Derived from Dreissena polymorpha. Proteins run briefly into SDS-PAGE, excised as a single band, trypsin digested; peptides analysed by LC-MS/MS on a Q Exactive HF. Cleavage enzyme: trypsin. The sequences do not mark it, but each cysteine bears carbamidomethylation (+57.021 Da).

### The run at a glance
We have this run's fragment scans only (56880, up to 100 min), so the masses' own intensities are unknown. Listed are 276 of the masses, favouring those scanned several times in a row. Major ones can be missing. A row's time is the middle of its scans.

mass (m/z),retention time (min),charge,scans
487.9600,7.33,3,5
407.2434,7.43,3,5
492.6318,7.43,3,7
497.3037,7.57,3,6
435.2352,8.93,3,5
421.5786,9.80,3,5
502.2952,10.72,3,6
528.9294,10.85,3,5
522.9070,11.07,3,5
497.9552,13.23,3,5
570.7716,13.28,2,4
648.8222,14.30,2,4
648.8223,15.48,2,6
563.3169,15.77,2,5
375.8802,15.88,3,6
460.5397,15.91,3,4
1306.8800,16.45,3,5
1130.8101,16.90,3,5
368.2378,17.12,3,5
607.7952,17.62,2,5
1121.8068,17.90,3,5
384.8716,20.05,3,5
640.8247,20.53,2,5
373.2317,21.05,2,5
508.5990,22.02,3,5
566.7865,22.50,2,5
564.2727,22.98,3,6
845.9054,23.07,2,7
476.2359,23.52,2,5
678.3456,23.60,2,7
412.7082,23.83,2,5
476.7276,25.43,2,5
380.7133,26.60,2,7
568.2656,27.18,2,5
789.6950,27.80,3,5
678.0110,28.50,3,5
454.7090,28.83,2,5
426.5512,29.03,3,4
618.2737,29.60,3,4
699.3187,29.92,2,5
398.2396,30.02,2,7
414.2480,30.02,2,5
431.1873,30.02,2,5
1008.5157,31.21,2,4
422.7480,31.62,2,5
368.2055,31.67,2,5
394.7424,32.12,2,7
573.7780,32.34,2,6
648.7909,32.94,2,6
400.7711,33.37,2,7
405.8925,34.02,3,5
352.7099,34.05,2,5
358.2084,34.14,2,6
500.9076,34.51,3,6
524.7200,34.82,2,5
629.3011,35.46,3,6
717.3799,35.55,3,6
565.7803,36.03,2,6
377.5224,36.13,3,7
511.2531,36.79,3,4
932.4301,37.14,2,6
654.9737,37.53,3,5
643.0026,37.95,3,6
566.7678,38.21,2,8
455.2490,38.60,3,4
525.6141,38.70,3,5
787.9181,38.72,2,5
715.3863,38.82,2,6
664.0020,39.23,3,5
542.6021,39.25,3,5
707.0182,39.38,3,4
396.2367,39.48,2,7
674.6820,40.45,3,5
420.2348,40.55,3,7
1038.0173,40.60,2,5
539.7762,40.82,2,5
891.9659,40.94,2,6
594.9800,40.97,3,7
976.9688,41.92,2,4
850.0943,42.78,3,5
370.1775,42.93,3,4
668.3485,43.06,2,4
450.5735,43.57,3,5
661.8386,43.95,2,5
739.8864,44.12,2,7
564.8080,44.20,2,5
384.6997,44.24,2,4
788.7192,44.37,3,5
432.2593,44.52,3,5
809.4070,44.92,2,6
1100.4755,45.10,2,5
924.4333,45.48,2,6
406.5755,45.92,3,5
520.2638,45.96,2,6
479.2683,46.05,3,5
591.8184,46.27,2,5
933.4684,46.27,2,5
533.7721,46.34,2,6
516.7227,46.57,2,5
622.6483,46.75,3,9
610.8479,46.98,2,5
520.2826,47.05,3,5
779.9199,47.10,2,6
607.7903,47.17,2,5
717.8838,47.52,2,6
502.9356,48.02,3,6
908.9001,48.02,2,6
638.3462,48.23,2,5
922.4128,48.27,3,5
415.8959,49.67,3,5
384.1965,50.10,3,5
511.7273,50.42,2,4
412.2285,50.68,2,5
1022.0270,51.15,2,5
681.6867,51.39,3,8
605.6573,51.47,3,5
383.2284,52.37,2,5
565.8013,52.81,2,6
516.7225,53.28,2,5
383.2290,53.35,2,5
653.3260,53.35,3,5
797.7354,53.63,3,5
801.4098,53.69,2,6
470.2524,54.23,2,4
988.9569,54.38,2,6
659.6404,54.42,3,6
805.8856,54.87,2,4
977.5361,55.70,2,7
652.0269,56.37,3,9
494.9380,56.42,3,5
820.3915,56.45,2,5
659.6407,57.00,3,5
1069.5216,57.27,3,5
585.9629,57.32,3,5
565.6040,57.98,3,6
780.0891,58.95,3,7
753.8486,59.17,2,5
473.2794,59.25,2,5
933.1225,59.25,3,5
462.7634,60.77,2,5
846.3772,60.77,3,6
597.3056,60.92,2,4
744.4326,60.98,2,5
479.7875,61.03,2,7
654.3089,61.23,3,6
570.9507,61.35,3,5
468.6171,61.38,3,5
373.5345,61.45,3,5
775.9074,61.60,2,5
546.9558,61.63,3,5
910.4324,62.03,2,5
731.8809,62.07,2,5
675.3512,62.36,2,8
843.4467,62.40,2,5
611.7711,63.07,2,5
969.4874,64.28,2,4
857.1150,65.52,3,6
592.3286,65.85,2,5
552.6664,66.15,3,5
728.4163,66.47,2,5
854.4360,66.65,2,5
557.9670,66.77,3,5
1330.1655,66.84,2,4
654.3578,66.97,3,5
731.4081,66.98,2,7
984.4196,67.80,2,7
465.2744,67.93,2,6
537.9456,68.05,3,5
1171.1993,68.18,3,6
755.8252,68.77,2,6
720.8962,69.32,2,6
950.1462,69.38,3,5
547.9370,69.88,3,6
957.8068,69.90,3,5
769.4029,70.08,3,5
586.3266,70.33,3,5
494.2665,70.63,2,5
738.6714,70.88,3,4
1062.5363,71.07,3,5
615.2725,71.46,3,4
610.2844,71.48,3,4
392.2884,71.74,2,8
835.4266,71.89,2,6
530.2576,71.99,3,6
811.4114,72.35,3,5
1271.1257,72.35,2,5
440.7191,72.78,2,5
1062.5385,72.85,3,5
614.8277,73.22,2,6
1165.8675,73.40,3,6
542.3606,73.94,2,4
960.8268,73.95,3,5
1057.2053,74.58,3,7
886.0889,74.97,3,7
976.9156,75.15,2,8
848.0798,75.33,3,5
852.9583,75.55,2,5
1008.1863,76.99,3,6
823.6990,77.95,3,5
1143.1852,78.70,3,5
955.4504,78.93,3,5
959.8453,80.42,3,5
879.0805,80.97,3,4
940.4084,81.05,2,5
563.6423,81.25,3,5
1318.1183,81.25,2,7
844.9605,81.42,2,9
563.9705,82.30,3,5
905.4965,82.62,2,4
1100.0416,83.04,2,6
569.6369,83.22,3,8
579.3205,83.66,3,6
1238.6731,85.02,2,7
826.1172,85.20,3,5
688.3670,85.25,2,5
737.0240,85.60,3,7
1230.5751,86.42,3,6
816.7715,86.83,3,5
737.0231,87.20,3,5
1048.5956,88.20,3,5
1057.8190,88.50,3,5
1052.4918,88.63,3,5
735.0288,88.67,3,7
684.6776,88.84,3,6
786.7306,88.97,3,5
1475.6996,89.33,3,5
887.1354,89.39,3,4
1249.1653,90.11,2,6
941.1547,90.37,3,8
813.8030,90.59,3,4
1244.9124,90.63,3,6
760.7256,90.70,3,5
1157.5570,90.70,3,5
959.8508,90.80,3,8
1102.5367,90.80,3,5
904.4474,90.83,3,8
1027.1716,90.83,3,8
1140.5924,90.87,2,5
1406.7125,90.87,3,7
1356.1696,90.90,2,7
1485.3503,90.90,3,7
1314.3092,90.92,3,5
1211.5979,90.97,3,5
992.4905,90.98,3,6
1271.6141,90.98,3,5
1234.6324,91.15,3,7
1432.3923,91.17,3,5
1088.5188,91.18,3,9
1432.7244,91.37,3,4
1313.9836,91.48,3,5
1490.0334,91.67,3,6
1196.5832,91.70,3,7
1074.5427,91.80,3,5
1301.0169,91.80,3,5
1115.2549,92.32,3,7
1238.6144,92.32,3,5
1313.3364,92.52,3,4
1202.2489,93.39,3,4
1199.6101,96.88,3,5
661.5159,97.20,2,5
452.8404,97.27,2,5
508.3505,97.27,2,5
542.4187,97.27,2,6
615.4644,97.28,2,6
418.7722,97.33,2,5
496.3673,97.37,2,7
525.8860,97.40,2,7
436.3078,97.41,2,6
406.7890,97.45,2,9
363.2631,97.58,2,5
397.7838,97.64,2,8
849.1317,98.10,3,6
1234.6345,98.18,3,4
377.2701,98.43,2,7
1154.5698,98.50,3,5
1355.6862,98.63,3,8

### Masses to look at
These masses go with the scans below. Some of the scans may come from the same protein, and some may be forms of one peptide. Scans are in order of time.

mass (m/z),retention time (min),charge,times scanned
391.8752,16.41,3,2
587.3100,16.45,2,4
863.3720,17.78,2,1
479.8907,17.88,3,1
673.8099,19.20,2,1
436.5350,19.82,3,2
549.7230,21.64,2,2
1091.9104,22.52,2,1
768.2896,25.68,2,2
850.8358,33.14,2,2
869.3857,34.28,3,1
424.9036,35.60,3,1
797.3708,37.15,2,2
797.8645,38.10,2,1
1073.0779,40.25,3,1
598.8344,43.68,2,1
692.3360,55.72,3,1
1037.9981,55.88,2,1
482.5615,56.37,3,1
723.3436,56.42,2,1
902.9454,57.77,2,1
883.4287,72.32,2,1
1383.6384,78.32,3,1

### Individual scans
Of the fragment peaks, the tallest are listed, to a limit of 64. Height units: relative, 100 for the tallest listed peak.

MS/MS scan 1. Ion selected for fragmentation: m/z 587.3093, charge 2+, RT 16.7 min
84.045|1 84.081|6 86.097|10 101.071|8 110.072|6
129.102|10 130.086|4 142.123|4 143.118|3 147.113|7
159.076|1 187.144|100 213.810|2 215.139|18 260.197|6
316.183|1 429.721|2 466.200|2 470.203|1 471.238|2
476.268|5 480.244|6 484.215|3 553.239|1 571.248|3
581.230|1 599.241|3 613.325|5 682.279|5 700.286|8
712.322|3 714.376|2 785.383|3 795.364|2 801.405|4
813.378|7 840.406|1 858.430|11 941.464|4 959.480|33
Peptide: TITGSTHSEIK
ID confidence: almost certain, 99%
Source protein: EGF-like domain-containing protein (DPMN_152491, A0A9D4J7Z3)
Assigned peaks: 147.11 is y1, 260.20 is y2, 476.27 is y4, 613.33 is y5, 714.38 is y6, 801.41 is y7, 858.43 is y8, 429.72 is y8++, 959.48 is y9, 480.24 is y9++, 215.14 is b2, 316.18 is b3, 785.38 is b8, 129.10 is y1-H2O, 130.09 is y1-NH3, 840.41 is y8-H2O, 941.46 is y9-H2O, 471.24 is y9-H2O++, 187.14 is a2, 159.08 is internal-TG, 84.05 is immonium E-H2O, 84.08 is immonium K-NH3, 86.10 is immonium L/I, 110.07 is immonium H

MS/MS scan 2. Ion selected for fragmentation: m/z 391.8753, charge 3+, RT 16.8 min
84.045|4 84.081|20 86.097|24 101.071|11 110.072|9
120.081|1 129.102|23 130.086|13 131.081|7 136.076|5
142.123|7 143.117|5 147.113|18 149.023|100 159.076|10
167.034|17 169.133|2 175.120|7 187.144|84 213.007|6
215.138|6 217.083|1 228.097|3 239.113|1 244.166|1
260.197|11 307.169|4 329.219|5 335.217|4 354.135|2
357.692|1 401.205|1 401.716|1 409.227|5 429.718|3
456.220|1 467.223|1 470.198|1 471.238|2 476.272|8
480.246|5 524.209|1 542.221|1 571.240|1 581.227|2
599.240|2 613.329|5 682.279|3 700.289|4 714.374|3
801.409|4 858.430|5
The same neutral mass as scan 1, in a different charge state and at about the same time. Recurring here: scan 1's y2, y4, y5, y6, y7, y8, y8++ and y9++.
Peptide: TITGSTHSEIK
ID confidence: almost certain, 99%
Source protein: EGF-like domain-containing protein (DPMN_152491, A0A9D4J7Z3)
Assigned peaks: 147.11 is y1, 260.20 is y2, 476.27 is y4, 613.33 is y5, 307.17 is y5++, 714.37 is y6, 357.69 is y6++, 801.41 is y7, 401.21 is y7++, 858.43 is y8, 429.72 is y8++, 480.25 is y9++, 215.14 is b2, 129.10 is y1-H2O, 130.09 is y1-NH3, 471.24 is y9-H2O++, 187.14 is a2, 131.08 is internal-TG-CO, 159.08 is internal-TG, 217.08 is internal-SE, 239.11 is internal-TH, 467.22 is internal-HSEI, 84.05 is immonium E-H2O, 84.08 is immonium K-NH3, 86.10 is immonium L/I, 110.07 is immonium H

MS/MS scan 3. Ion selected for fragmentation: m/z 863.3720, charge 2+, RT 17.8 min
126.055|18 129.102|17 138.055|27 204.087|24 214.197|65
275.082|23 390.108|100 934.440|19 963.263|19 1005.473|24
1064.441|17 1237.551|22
Peptide: CNDVTMACKQEQNK
ID confidence: highly likely, 90%
Source protein: EGF-like domain-containing protein (DPMN_152491, A0A9D4J7Z3)
Assigned peaks: 934.44 is y7, 1005.47 is y8, 1237.55 is y10, 275.08 is b2, 390.11 is b3, 129.10 is y1-H2O

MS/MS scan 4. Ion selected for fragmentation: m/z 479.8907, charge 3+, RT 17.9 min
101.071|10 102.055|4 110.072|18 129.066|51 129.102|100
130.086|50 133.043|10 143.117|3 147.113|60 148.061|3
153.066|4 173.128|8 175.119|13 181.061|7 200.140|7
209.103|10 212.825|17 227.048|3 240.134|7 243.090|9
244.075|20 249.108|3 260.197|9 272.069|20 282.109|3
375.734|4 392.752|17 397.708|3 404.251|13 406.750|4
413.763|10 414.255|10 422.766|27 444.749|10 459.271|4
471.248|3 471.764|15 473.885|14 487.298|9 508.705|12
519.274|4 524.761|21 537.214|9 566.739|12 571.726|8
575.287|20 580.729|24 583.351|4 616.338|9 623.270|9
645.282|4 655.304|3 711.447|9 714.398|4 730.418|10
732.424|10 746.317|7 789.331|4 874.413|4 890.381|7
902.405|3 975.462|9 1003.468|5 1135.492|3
Peptide: QCTCNRVDGSLK
ID confidence: almost certain, 99%
Source protein: EGF-like domain-containing protein (DPMN_152491, A0A9D4J7Z3)
Assigned peaks: 147.11 is y1, 260.20 is y2, 404.25 is y4, 519.27 is y5, 444.75 is y8++, 524.76 is y9++, 575.29 is y10++, 655.30 is y11++, 129.10 is y1-H2O, 130.09 is y1-NH3, 272.07 is b2-NH3, 508.71 is b8-H2O++, 537.21 is b9-H2O++, 580.73 is b10-H2O++, 101.07 is a1, 473.89 is precursor-H2O+++, 133.04 is immonium C(cam)

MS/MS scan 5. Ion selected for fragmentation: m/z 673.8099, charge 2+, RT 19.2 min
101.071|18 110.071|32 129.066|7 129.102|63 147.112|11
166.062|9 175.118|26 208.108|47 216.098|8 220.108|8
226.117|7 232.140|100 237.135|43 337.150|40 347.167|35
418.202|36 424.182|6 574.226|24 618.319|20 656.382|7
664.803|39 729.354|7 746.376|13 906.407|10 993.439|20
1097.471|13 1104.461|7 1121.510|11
Peptide: QPQSCQSIAN(deam)GR
ID confidence: almost certain, 99%
Source protein: EGF-like domain-containing protein (DPMN_152491, A0A9D4J7Z3)
Assigned peaks: 175.12 is y1, 232.14 is y2, 347.17 is y3, 418.20 is y4, 618.32 is y6, 746.38 is y7, 906.41 is y8, 993.44 is y9, 226.12 is b2, 729.35 is y7-NH3, 1104.46 is y10-NH3, 208.11 is b2-H2O, 337.15 is b3-NH3, 424.18 is b4-NH3, 1097.47 is b10-H2O, 101.07 is a1, 664.80 is precursor-H2O++, 216.10 is internal-QS

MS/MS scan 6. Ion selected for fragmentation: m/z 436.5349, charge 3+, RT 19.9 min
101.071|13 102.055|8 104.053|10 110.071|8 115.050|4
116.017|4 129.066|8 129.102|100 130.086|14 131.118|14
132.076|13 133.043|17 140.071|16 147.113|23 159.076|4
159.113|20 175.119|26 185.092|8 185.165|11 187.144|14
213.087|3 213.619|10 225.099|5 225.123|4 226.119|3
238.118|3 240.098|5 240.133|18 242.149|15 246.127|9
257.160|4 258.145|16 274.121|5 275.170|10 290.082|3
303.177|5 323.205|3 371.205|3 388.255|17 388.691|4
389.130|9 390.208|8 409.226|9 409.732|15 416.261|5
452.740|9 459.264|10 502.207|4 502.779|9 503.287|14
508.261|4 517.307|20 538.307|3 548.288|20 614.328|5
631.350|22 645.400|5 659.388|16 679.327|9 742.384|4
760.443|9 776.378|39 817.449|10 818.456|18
Peptide: NCEKPMCLQK
ID confidence: almost certain, 99%
Source protein: EGF-like domain-containing protein (DPMN_152491, A0A9D4J7Z3)
Assigned peaks: 147.11 is y1, 275.17 is y2, 388.26 is y3, 548.29 is y4, 679.33 is y5, 776.38 is y6, 388.69 is y6++, 452.74 is y7++, 129.10 is y1-H2O, 130.09 is y1-NH3, 257.16 is y2-H2O, 258.15 is y2-NH3, 508.26 is y8-H2O++, 389.13 is internal-PMC, 101.07 is immonium Q, 102.06 is immonium E, 104.05 is immonium M, 133.04 is immonium C(cam)
Another precursor seems to contribute: ETASVGDKTIQR [z=3] - 175.12 is y1, 303.18 is y2, 416.26 is y3, 517.31 is y4, 645.40 is y5, 817.45 is y7

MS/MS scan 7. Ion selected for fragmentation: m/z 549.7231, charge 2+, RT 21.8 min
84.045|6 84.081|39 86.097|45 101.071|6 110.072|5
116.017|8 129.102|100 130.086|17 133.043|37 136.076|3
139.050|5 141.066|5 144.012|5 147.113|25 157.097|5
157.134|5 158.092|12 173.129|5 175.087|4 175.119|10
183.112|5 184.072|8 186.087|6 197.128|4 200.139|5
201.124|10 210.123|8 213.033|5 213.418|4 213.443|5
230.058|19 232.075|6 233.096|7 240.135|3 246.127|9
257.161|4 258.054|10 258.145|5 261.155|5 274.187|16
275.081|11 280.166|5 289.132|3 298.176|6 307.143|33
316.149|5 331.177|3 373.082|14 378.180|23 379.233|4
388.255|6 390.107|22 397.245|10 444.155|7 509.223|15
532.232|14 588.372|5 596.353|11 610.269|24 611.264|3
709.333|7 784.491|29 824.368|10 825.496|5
Against scan 3, this peptide measures about 627.30 Da lighter. Shared peaks include that scan's b2 and b3. Shifted by that mass: scan 3's y7 to 307.14 (y2 here), y8 to 378.18 (y3 here).
Peptide: CNDVTMACK
ID confidence: almost certain, 99%
Source protein: EGF-like domain-containing protein (DPMN_152491, A0A9D4J7Z3)
Assigned peaks: 147.11 is y1, 307.14 is y2, 378.18 is y3, 509.22 is y4, 610.27 is y5, 709.33 is y6, 824.37 is y7, 275.08 is b2, 390.11 is b3, 129.10 is y1-H2O, 130.09 is y1-NH3, 289.13 is y2-H2O, 258.05 is b2-NH3, 373.08 is b3-NH3, 133.04 is a1, 316.15 is internal-DVT, 84.08 is immonium K-NH3

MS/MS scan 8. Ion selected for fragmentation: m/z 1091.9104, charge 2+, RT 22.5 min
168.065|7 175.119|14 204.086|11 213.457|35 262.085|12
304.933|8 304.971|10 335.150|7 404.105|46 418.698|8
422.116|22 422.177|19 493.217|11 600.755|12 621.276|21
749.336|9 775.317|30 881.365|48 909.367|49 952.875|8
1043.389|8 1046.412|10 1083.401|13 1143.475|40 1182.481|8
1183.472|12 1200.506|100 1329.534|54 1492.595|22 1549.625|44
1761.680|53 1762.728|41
Peptide: CTCPDGYEGPHCQQASCR
ID confidence: almost certain, 99%
Source protein: EGF-like domain-containing protein (DPMN_152491, A0A9D4J7Z3)
Assigned peaks: 175.12 is y1, 335.15 is y2, 422.18 is y3, 493.22 is y4, 621.28 is y5, 749.34 is y6, 909.37 is y7, 1046.41 is y8, 1143.48 is y9, 1200.51 is y10, 600.76 is y10++, 1329.53 is y11, 1492.60 is y12, 1549.63 is y13, 775.32 is y13++, 1761.68 is y15, 881.37 is y15++, 262.09 is b2, 422.12 is b3, 1182.48 is y10-H2O, 1183.47 is y10-NH3, 952.88 is y16-NH3++, 404.11 is b3-H2O, 1083.40 is precursor-NH3++

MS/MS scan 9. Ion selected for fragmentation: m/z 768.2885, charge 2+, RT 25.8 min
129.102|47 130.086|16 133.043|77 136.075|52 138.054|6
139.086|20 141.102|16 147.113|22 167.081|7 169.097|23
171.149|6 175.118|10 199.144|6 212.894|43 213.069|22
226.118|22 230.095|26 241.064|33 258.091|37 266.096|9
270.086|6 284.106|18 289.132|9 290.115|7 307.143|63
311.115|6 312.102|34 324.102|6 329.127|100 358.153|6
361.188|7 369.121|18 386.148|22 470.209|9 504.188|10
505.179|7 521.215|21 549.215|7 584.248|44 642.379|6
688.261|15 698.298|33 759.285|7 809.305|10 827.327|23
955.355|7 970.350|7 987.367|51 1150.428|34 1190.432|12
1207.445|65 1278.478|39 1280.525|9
Peptide: CPAGYCENGGYCK
ID confidence: almost certain, 99%
Source protein: EGF-like domain-containing protein (DPMN_152491, A0A9D4J7Z3)
Assigned peaks: 147.11 is y1, 307.14 is y2, 470.21 is y3, 584.25 is y5, 698.30 is y6, 827.33 is y7, 987.37 is y8, 1150.43 is y9, 1207.45 is y10, 1278.48 is y11, 258.09 is b2, 329.13 is b3, 386.15 is b4, 549.22 is b5, 129.10 is y1-H2O, 130.09 is y1-NH3, 289.13 is y2-H2O, 290.12 is y2-NH3, 970.35 is y8-NH3, 1190.43 is y10-NH3, 311.12 is b3-H2O, 133.04 is a1, 230.10 is a2, 358.15 is a4, 521.22 is a5, 759.29 is precursor-H2O++, 141.10 is internal-PA-CO, 169.10 is internal-PA, 226.12 is internal-PAG, 324.10 is internal-YC, 136.08 is immonium Y

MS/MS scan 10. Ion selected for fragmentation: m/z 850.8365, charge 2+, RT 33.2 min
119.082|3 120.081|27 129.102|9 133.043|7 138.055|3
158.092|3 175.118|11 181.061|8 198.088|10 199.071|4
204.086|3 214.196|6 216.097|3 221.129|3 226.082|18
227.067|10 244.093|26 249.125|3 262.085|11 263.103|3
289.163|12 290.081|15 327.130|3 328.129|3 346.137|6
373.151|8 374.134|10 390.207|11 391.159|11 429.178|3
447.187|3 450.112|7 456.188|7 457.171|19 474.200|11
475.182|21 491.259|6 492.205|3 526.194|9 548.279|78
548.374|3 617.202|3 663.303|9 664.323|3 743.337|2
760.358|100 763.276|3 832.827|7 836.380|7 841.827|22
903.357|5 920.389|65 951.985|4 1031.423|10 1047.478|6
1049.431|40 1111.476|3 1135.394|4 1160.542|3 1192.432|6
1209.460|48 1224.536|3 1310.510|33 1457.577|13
Peptide: QDFTCECPDGTTGGR
ID confidence: almost certain, 99%
Source protein: EGF-like domain-containing protein (DPMN_152491, A0A9D4J7Z3)
Assigned peaks: 175.12 is y1, 289.16 is y3, 390.21 is y4, 491.26 is y5, 548.28 is y6, 663.30 is y7, 760.36 is y8, 920.39 is y9, 1049.43 is y10, 1209.46 is y11, 1310.51 is y12, 1457.58 is y13, 244.09 is b2, 391.16 is b3, 492.21 is b4, 158.09 is y1-NH3, 743.34 is y8-NH3, 903.36 is y9-NH3, 1031.42 is y10-H2O, 1192.43 is y11-NH3, 226.08 is b2-H2O, 227.07 is b2-NH3, 373.15 is b3-H2O, 374.13 is b3-NH3, 474.20 is b4-H2O, 475.18 is b4-NH3, 763.28 is b6-H2O, 216.10 is a2, 841.83 is precursor-H2O++, 221.13 is internal-FT-CO, 249.13 is internal-FT, 262.09 is internal-TC, 263.10 is internal-DF, 290.08 is internal-CE, 450.11 is internal-CEC, 120.08 is immonium F, 133.04 is immonium C(cam)

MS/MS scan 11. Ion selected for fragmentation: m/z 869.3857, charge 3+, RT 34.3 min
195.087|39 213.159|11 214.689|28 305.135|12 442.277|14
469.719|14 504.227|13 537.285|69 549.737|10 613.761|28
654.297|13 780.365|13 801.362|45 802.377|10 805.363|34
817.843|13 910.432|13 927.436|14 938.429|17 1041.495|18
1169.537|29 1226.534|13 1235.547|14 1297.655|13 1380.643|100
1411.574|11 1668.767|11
Peptide: HGQSLMFHCQPNGANFNEPHQR
ID confidence: almost certain, 99%
Source protein: EGF-like domain-containing protein (DPMN_152491, A0A9D4J7Z3)
Assigned peaks: 537.29 is y4, 780.37 is y6, 927.44 is y7, 1041.50 is y8, 1169.54 is y10, 1380.64 is y12, 195.09 is b2, 654.30 is b6, 801.36 is b7, 938.43 is b8, 469.72 is b8++, 549.74 is b9++, 1226.53 is b10, 613.76 is b10++, 910.43 is y7-NH3, 305.14 is b3-H2O

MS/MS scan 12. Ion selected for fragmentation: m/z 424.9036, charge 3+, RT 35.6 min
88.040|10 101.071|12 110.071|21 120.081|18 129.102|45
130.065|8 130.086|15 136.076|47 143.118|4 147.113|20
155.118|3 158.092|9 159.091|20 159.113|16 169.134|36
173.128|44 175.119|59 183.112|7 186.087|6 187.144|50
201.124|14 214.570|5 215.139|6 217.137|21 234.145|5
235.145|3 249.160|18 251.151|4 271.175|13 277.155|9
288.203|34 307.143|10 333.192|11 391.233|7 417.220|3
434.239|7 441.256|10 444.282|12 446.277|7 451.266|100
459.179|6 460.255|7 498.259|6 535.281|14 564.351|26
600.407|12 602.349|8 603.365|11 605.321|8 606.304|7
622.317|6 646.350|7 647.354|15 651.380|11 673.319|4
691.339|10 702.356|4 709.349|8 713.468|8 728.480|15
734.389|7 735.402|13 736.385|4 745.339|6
Peptide: KYVSGSSLYIR
ID confidence: almost certain, 99%
Source protein: EGF-like domain-containing protein (DPMN_152491, A0A9D4J7Z3)
Assigned peaks: 175.12 is y1, 288.20 is y2, 451.27 is y3, 564.35 is y4, 651.38 is y5, 391.23 is b3, 535.28 is b5, 622.32 is b6, 709.35 is b7, 158.09 is y1-NH3, 271.18 is y2-NH3, 434.24 is y3-NH3, 460.26 is b4-H2O, 691.34 is b7-H2O, 136.08 is immonium Y

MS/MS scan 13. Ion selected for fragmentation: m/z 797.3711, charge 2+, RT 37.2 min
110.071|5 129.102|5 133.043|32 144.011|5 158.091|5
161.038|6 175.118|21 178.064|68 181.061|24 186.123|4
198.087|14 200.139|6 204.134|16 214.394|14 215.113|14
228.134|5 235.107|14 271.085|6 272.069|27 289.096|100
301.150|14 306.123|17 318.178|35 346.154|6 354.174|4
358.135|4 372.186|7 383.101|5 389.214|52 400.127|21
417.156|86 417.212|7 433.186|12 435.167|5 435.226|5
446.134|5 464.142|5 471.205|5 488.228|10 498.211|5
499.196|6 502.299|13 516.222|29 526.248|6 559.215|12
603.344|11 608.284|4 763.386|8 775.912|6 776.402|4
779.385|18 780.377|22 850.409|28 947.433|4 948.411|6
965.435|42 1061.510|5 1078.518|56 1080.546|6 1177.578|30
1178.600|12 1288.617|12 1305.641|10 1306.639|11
Peptide: CQQVIDSCTIANGK
ID confidence: almost certain, 99%
Source protein: EGF-like domain-containing protein (DPMN_152491, A0A9D4J7Z3)
Assigned peaks: 204.13 is y2, 318.18 is y3, 389.21 is y4, 502.30 is y5, 603.34 is y6, 850.41 is y8, 965.44 is y9, 1078.52 is y10, 1177.58 is y11, 1305.64 is y12, 289.10 is b2, 417.16 is b3, 516.22 is b4, 129.10 is y1-H2O, 186.12 is y2-H2O, 301.15 is y3-NH3, 372.19 is y4-NH3, 947.43 is y9-H2O, 948.41 is y9-NH3, 1288.62 is y12-NH3, 271.09 is b2-H2O, 272.07 is b2-NH3, 400.13 is b3-NH3, 498.21 is b4-H2O, 499.20 is b4-NH3, 133.04 is a1, 488.23 is a4, 200.14 is internal-QV-CO, 228.13 is internal-QV, 464.14 is internal-DSCT, 1306.64 is y12 iso1

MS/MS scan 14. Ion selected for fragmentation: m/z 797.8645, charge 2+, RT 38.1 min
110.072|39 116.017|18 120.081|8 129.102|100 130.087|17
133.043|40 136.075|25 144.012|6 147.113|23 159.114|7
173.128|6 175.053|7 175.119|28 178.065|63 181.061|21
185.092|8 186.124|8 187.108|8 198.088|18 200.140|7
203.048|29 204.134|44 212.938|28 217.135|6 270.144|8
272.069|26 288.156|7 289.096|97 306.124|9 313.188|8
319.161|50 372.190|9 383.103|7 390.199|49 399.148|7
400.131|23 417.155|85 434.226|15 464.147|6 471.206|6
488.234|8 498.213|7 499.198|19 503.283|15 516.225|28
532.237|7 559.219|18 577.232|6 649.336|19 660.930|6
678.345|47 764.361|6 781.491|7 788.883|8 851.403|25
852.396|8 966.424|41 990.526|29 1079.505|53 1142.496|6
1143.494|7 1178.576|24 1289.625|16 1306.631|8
Relative to scan 13, this peptide measures about 0.99 Da heavier. Shared peaks include scan 13's b2, b3, b4 and y2. Moved by the same mass: scan 13's y3 to 319.16, y4 to 390.20, y5 to 503.28, y8 to 851.40, y9 to 966.42.
Peptide: CQQVIDSCTIAN(deam)GK
ID confidence: almost certain, 99%
Source protein: EGF-like domain-containing protein (DPMN_152491, A0A9D4J7Z3)
Assigned peaks: 147.11 is y1, 204.13 is y2, 319.16 is y3, 390.20 is y4, 503.28 is y5, 764.36 is y7, 851.40 is y8, 966.42 is y9, 1079.51 is y10, 1178.58 is y11, 1306.63 is y12, 289.10 is b2, 417.16 is b3, 516.23 is b4, 129.10 is y1-H2O, 130.09 is y1-NH3, 186.12 is y2-H2O, 187.11 is y2-NH3, 372.19 is y4-H2O, 272.07 is b2-NH3, 399.15 is b3-H2O, 400.13 is b3-NH3, 498.21 is b4-H2O, 499.20 is b4-NH3, 133.04 is a1, 464.15 is internal-DSCT

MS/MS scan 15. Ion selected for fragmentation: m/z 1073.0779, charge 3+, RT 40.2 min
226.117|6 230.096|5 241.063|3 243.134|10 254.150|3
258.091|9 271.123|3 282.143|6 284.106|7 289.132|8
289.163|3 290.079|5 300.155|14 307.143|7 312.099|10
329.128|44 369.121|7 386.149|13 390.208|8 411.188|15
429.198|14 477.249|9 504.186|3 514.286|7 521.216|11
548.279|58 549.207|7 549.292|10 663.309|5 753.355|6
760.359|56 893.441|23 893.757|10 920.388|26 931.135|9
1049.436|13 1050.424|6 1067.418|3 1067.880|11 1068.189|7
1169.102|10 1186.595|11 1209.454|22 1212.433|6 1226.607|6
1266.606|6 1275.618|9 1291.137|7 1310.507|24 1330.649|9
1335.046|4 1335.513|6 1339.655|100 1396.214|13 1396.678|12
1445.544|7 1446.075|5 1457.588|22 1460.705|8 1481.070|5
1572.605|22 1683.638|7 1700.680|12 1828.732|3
Relative to scan 10, the neutral mass is about 1516.55 Da heavier. Recurring here: that scan's y6, y7, y8, y9, y10, y11, y12 and y13.
Peptide: CPAGYCENGGYCKQDFTCECPDGTTGGR
ID confidence: almost certain, 99%
Source protein: EGF-like domain-containing protein (DPMN_152491, A0A9D4J7Z3)
Assigned peaks: 289.16 is y3, 390.21 is y4, 548.28 is y6, 663.31 is y7, 760.36 is y8, 920.39 is y9, 1049.44 is y10, 1209.45 is y11, 1310.51 is y12, 1457.59 is y13, 1572.61 is y14, 1700.68 is y15, 1828.73 is y16, 258.09 is b2, 329.13 is b3, 386.15 is b4, 549.21 is b5, 1683.64 is y15-NH3, 230.10 is a2, 521.22 is a5, 1067.42 is precursor-NH3+++, 226.12 is internal-PAG, 289.13 is internal-CK, 290.08 is internal-CE

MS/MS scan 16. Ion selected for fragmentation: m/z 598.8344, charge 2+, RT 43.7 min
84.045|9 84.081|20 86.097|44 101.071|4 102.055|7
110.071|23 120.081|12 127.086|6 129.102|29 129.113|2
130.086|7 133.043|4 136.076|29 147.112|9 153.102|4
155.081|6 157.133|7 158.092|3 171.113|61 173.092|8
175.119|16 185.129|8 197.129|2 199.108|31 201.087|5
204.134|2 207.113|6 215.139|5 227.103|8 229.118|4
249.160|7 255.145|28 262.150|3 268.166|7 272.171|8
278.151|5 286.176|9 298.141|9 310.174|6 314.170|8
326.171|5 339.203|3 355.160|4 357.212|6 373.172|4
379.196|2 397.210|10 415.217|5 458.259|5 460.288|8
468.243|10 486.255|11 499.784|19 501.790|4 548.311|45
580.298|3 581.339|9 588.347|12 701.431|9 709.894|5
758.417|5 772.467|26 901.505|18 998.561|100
Peptide: TPPEAIQVVSR
ID confidence: almost certain, 99%
Source protein: Protein kinase domain-containing protein (DPMN_078182, A0A9D3YM83)
Assigned peaks: 175.12 is y1, 262.15 is y2, 460.29 is y4, 588.35 is y5, 701.43 is y6, 772.47 is y7, 901.51 is y8, 998.56 is y9, 499.78 is y9++, 548.31 is y10++, 199.11 is b2, 158.09 is y1-NH3, 278.15 is b3-H2O, 171.11 is a2, 268.17 is a3, 157.13 is internal-AI-CO, 173.09 is internal-EA-CO, 185.13 is internal-AI, 201.09 is internal-EA, 227.10 is internal-PE, 286.18 is internal-VVS, 298.14 is internal-PEA, 314.17 is internal-EAI, 84.05 is immonium E-H2O, 86.10 is immonium L/I, 101.07 is immonium Q, 102.06 is immonium E, 129.11 is immonium R

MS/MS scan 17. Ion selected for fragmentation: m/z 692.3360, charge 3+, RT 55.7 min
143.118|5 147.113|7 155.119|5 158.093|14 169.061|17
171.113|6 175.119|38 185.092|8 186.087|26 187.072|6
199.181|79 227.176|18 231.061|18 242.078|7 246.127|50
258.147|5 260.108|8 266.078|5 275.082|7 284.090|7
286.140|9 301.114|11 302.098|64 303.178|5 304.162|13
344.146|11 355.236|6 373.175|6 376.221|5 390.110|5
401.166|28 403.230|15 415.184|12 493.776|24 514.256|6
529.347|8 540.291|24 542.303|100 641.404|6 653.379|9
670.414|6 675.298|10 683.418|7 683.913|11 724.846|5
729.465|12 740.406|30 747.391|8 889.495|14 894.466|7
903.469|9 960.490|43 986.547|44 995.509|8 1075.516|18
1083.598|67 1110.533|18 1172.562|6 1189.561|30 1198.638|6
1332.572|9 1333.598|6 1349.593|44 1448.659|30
Peptide: IIDDAVVCNDGYSLHVER
ID confidence: almost certain, 99%
Source protein: EGF-like domain-containing protein (DPMN_152491, A0A9D4J7Z3)
Assigned peaks: 175.12 is y1, 304.16 is y2, 403.23 is y3, 540.29 is y4, 653.38 is y5, 740.41 is y6, 903.47 is y7, 960.49 is y8, 1075.52 is y9, 1189.56 is y10, 1349.59 is y11, 675.30 is y11++, 1448.66 is y12, 227.18 is b2, 158.09 is y1-NH3, 1332.57 is y11-NH3, 199.18 is a2, 286.14 is internal-DAV, 302.10 is internal-DDA, 344.15 is internal-IDD, 390.11 is internal-CND, 401.17 is internal-DDAV, 415.18 is internal-IDDA

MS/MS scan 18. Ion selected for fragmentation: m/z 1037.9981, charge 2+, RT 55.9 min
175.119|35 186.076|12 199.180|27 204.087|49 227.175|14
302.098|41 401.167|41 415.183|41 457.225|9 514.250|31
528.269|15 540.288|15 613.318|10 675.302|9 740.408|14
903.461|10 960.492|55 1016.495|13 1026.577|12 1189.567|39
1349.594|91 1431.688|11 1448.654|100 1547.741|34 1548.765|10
The same neutral mass as scan 17, in a different charge state and at about the same time. Recurring here: scan 17's y4, y6, y7, y8, y10, y11, y11++ and y12.
Peptide: IIDDAVVCNDGYSLHVER
ID confidence: almost certain, 99%
Source protein: EGF-like domain-containing protein (DPMN_152491, A0A9D4J7Z3)
Assigned peaks: 175.12 is y1, 540.29 is y4, 740.41 is y6, 903.46 is y7, 960.49 is y8, 1189.57 is y10, 1349.59 is y11, 675.30 is y11++, 1448.65 is y12, 1547.74 is y13, 227.18 is b2, 457.23 is b4, 528.27 is b5, 199.18 is a2, 302.10 is internal-DDA, 401.17 is internal-DDAV, 415.18 is internal-IDDA

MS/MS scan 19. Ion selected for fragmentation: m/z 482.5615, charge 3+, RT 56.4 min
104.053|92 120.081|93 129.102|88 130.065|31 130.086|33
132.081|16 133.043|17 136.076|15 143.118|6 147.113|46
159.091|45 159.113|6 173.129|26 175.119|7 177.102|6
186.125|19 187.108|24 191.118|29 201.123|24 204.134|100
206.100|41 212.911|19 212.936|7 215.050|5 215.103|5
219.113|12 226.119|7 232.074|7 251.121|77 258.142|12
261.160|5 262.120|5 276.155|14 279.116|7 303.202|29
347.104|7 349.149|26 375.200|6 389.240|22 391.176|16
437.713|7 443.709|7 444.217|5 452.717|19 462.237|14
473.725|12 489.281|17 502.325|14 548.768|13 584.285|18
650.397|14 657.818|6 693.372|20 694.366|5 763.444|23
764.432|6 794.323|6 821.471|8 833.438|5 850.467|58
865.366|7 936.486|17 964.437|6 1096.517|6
Peptide: MFACDKGFWVGK
ID confidence: almost certain, 99%
Source protein: EGF-like domain-containing protein (DPMN_152491, A0A9D4J7Z3)
Assigned peaks: 147.11 is y1, 204.13 is y2, 303.20 is y3, 489.28 is y4, 693.37 is y6, 821.47 is y7, 936.49 is y8, 1096.52 is y9, 548.77 is y9++, 584.29 is y10++, 657.82 is y11++, 279.12 is b2, 129.10 is y1-H2O, 130.09 is y1-NH3, 186.13 is y2-H2O, 187.11 is y2-NH3, 251.12 is a2, 191.12 is internal-FA-CO, 219.11 is internal-FA, 232.07 is internal-AC, 347.10 is internal-ACD, 391.18 is internal-GFW, 104.05 is immonium M, 120.08 is immonium F, 133.04 is immonium C(cam), 159.09 is immonium W

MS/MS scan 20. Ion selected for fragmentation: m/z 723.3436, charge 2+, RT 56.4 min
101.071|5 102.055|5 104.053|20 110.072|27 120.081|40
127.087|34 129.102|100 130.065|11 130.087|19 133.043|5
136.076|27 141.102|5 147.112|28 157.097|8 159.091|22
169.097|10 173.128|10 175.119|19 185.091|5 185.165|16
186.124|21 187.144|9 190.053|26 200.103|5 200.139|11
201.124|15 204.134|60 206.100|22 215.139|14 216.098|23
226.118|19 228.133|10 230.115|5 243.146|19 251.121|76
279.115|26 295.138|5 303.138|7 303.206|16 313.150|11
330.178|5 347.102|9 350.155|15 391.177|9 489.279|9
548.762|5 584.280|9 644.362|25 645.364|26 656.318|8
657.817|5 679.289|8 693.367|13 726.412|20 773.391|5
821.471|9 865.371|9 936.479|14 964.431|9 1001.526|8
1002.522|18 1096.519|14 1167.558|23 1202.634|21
The same neutral mass as scan 19, at another charge and at about the same time. The peaks in common include scan 19's y4, y6, y7, y8, y9, y9++, y10++ and y11++.
Peptide: MFACDKGFWVGK
ID confidence: highly likely, 90%
Source protein: EGF-like domain-containing protein (DPMN_152491, A0A9D4J7Z3)
Assigned peaks: 147.11 is y1, 204.13 is y2, 303.21 is y3, 489.28 is y4, 693.37 is y6, 821.47 is y7, 936.48 is y8, 1096.52 is y9, 548.76 is y9++, 1167.56 is y10, 584.28 is y10++, 657.82 is y11++, 279.12 is b2, 350.16 is b3, 129.10 is y1-H2O, 130.09 is y1-NH3, 186.12 is y2-H2O, 251.12 is a2, 347.10 is internal-ACD, 391.18 is internal-GFW, 104.05 is immonium M, 120.08 is immonium F, 133.04 is immonium C(cam), 159.09 is immonium W

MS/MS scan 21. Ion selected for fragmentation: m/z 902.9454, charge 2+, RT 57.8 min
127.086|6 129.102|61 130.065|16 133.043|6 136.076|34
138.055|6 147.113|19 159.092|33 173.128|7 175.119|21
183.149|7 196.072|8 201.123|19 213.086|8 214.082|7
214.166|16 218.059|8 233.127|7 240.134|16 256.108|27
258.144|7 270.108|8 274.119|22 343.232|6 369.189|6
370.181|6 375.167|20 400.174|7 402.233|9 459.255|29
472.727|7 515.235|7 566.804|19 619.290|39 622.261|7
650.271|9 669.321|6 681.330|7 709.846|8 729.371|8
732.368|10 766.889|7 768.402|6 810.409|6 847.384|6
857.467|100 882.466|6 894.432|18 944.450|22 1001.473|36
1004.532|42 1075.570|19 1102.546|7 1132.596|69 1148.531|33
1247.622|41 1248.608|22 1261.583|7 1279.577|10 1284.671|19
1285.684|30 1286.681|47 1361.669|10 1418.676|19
Peptide: WSLGNN(deam)GAFPTCRPVK
ID confidence: almost certain, 99%
Source protein: EGF-like domain-containing protein (DPMN_152491, A0A9D4J7Z3)
Assigned peaks: 147.11 is y1, 343.23 is y3, 857.47 is y7, 1004.53 is y8, 1075.57 is y9, 1132.60 is y10, 566.80 is y10++, 1247.62 is y11, 1361.67 is y12, 681.33 is y12++, 1418.68 is y13, 709.85 is y13++, 274.12 is b2, 129.10 is y1-H2O, 256.11 is b2-H2O, 369.19 is b3-H2O, 894.43 is precursor-NH3++, 173.13 is internal-SL-CO, 201.12 is internal-SL, 240.13 is internal-SLG-H2O, 258.14 is internal-SLG, 133.04 is immonium C(cam), 159.09 is immonium W

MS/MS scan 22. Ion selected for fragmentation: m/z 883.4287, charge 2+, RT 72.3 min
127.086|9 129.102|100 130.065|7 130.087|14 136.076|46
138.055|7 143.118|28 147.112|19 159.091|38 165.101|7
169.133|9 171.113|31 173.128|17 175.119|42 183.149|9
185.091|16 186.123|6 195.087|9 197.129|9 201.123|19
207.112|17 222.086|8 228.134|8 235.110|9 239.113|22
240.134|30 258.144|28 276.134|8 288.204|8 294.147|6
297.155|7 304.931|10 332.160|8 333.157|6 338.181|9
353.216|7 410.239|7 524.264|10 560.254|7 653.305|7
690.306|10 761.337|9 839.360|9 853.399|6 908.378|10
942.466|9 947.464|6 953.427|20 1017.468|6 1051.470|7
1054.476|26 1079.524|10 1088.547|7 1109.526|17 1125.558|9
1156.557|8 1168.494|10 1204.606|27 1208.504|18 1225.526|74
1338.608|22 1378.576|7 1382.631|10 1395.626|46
Peptide: GLSLGLGNTNGEEWYR
ID confidence: almost certain, 99%
Source protein: Cytochrome P450 (DPMN_000412, A0A9D4MJJ3)
Assigned peaks: 175.12 is y1, 338.18 is y2, 524.26 is y3, 653.31 is y4, 839.36 is y6, 953.43 is y7, 1054.48 is y8, 1168.49 is y9, 1225.53 is y10, 1338.61 is y11, 1395.63 is y12, 171.11 is b2, 258.14 is b3, 1208.50 is y10-NH3, 1378.58 is y12-NH3, 240.13 is b3-H2O, 353.22 is b4-H2O, 410.24 is b5-H2O, 143.12 is a2, 173.13 is internal-LS-CO, 201.12 is internal-LS, 228.13 is internal-GLG, 136.08 is immonium Y, 159.09 is immonium W

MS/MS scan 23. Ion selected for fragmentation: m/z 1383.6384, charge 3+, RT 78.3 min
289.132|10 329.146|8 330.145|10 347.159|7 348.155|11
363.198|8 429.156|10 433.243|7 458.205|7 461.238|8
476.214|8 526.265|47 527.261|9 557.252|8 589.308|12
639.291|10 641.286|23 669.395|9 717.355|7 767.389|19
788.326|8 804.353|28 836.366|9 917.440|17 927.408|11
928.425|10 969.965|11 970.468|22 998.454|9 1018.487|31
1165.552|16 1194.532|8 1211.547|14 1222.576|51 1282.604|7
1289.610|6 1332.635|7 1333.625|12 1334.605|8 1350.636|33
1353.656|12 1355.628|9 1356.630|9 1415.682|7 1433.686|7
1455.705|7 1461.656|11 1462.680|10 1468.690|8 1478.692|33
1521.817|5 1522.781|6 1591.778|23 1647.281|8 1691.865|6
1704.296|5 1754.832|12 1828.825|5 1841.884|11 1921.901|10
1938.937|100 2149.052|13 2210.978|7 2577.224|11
Peptide: TSGTFSCLGSNVACKPNGCPIPSYLQQGFTLYDYTSR isolated at M+2
ID confidence: about even, 55%
Alternatives: TSGTFSCLGSNVACKPN(deam)GCPIPSYLQQGFTLYDYTSR isolated at M+1 [about even, 40%]
Source protein: EGF-like domain-containing protein (DPMN_152491, A0A9D4J7Z3)
Assigned peaks, assuming the first: 363.20 is y3, 526.27 is y4, 641.29 is y5, 804.35 is y6, 917.44 is y7, 1018.49 is y8, 1165.55 is y9, 1222.58 is y10, 1350.64 is y11, 1478.69 is y12, 1591.78 is y13, 1754.83 is y14, 1841.88 is y15, 1938.94 is y16, 969.97 is y16++, 2149.05 is y18, 2577.22 is y22, 1468.69 is y25++, 1647.28 is y29++, 347.16 is b4, 1211.55 is b12, 1332.64 is y11-H2O, 1333.63 is y11-NH3, 1461.66 is y12-NH3, 1921.90 is y16-NH3, 329.15 is b4-H2O, 476.21 is b5-H2O, 836.37 is b8-H2O, 1194.53 is b12-NH3, 289.13 is internal-CK, 330.15 is internal-PSY-H2O, 348.16 is internal-PSY, 429.16 is internal-PNGC, 461.24 is internal-IPSY, 639.29 is internal-PNGCPI, 717.36 is internal-PSYLQQ, 970.47 is y16++ iso1

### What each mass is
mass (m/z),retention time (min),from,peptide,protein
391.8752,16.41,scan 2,TITGSTHSEIK,EGF-like domain-containing protein (A0A9D4J7Z3)
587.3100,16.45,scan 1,TITGSTHSEIK,EGF-like domain-containing protein (A0A9D4J7Z3)
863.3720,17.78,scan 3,CNDVTMACKQEQNK,EGF-like domain-containing protein (A0A9D4J7Z3)
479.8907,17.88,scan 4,QCTCNRVDGSLK,EGF-like domain-containing protein (A0A9D4J7Z3)
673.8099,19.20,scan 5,QPQSCQSIAN(deam)GR,EGF-like domain-containing protein (A0A9D4J7Z3)
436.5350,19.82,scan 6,NCEKPMCLQK,EGF-like domain-containing protein (A0A9D4J7Z3)
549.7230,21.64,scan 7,CNDVTMACK,EGF-like domain-containing protein (A0A9D4J7Z3)
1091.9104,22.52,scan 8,CTCPDGYEGPHCQQASCR,EGF-like domain-containing protein (A0A9D4J7Z3)
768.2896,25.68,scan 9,CPAGYCENGGYCK,EGF-like domain-containing protein (A0A9D4J7Z3)
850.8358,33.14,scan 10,QDFTCECPDGTTGGR,EGF-like domain-containing protein (A0A9D4J7Z3)
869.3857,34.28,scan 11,HGQSLMFHCQPNGANFNEPHQR,EGF-like domain-containing protein (A0A9D4J7Z3)
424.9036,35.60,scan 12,KYVSGSSLYIR,EGF-like domain-containing protein (A0A9D4J7Z3)
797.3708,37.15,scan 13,CQQVIDSCTIANGK,EGF-like domain-containing protein (A0A9D4J7Z3)
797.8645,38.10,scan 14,CQQVIDSCTIAN(deam)GK,EGF-like domain-containing protein (A0A9D4J7Z3)
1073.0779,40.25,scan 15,CPAGYCENGGYCKQDFTCECPDGTTGGR,EGF-like domain-containing protein (A0A9D4J7Z3)
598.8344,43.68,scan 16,TPPEAIQVVSR,Protein kinase domain-containing protein (A0A9D3YM83)
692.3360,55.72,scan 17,IIDDAVVCNDGYSLHVER,EGF-like domain-containing protein (A0A9D4J7Z3)
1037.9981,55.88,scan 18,IIDDAVVCNDGYSLHVER,EGF-like domain-containing protein (A0A9D4J7Z3)
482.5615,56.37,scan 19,MFACDKGFWVGK,EGF-like domain-containing protein (A0A9D4J7Z3)
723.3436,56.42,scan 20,MFACDKGFWVGK,EGF-like domain-containing protein (A0A9D4J7Z3)
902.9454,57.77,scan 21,WSLGNN(deam)GAFPTCRPVK,EGF-like domain-containing protein (A0A9D4J7Z3)
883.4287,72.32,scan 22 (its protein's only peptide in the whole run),GLSLGLGNTNGEEWYR,Cytochrome P450 (A0A9D4MJJ3) (rests on one peptide)
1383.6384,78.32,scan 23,TSGTFSCLGSNVACKPNGCPIPSYLQQGFTLYDYTSR isolated at M+2 (uncertain),EGF-like domain-containing protein (A0A9D4J7Z3)

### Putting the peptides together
- Scans 1, 2, 3, 4, 5, 6, 7, 8, 9, 10, 11, 12, 13, 14, 15, 17, 18, 19, 20, 21 and 23: 17 peptides of EGF-like domain-containing protein (DPMN_152491, A0A9D4J7Z3). These scans cover residues 32-61, 63-88, 185-195, 280-289, 366-402, 437-448, 521-538, 596-609, 684-716 and 736-779 of its 800 residues.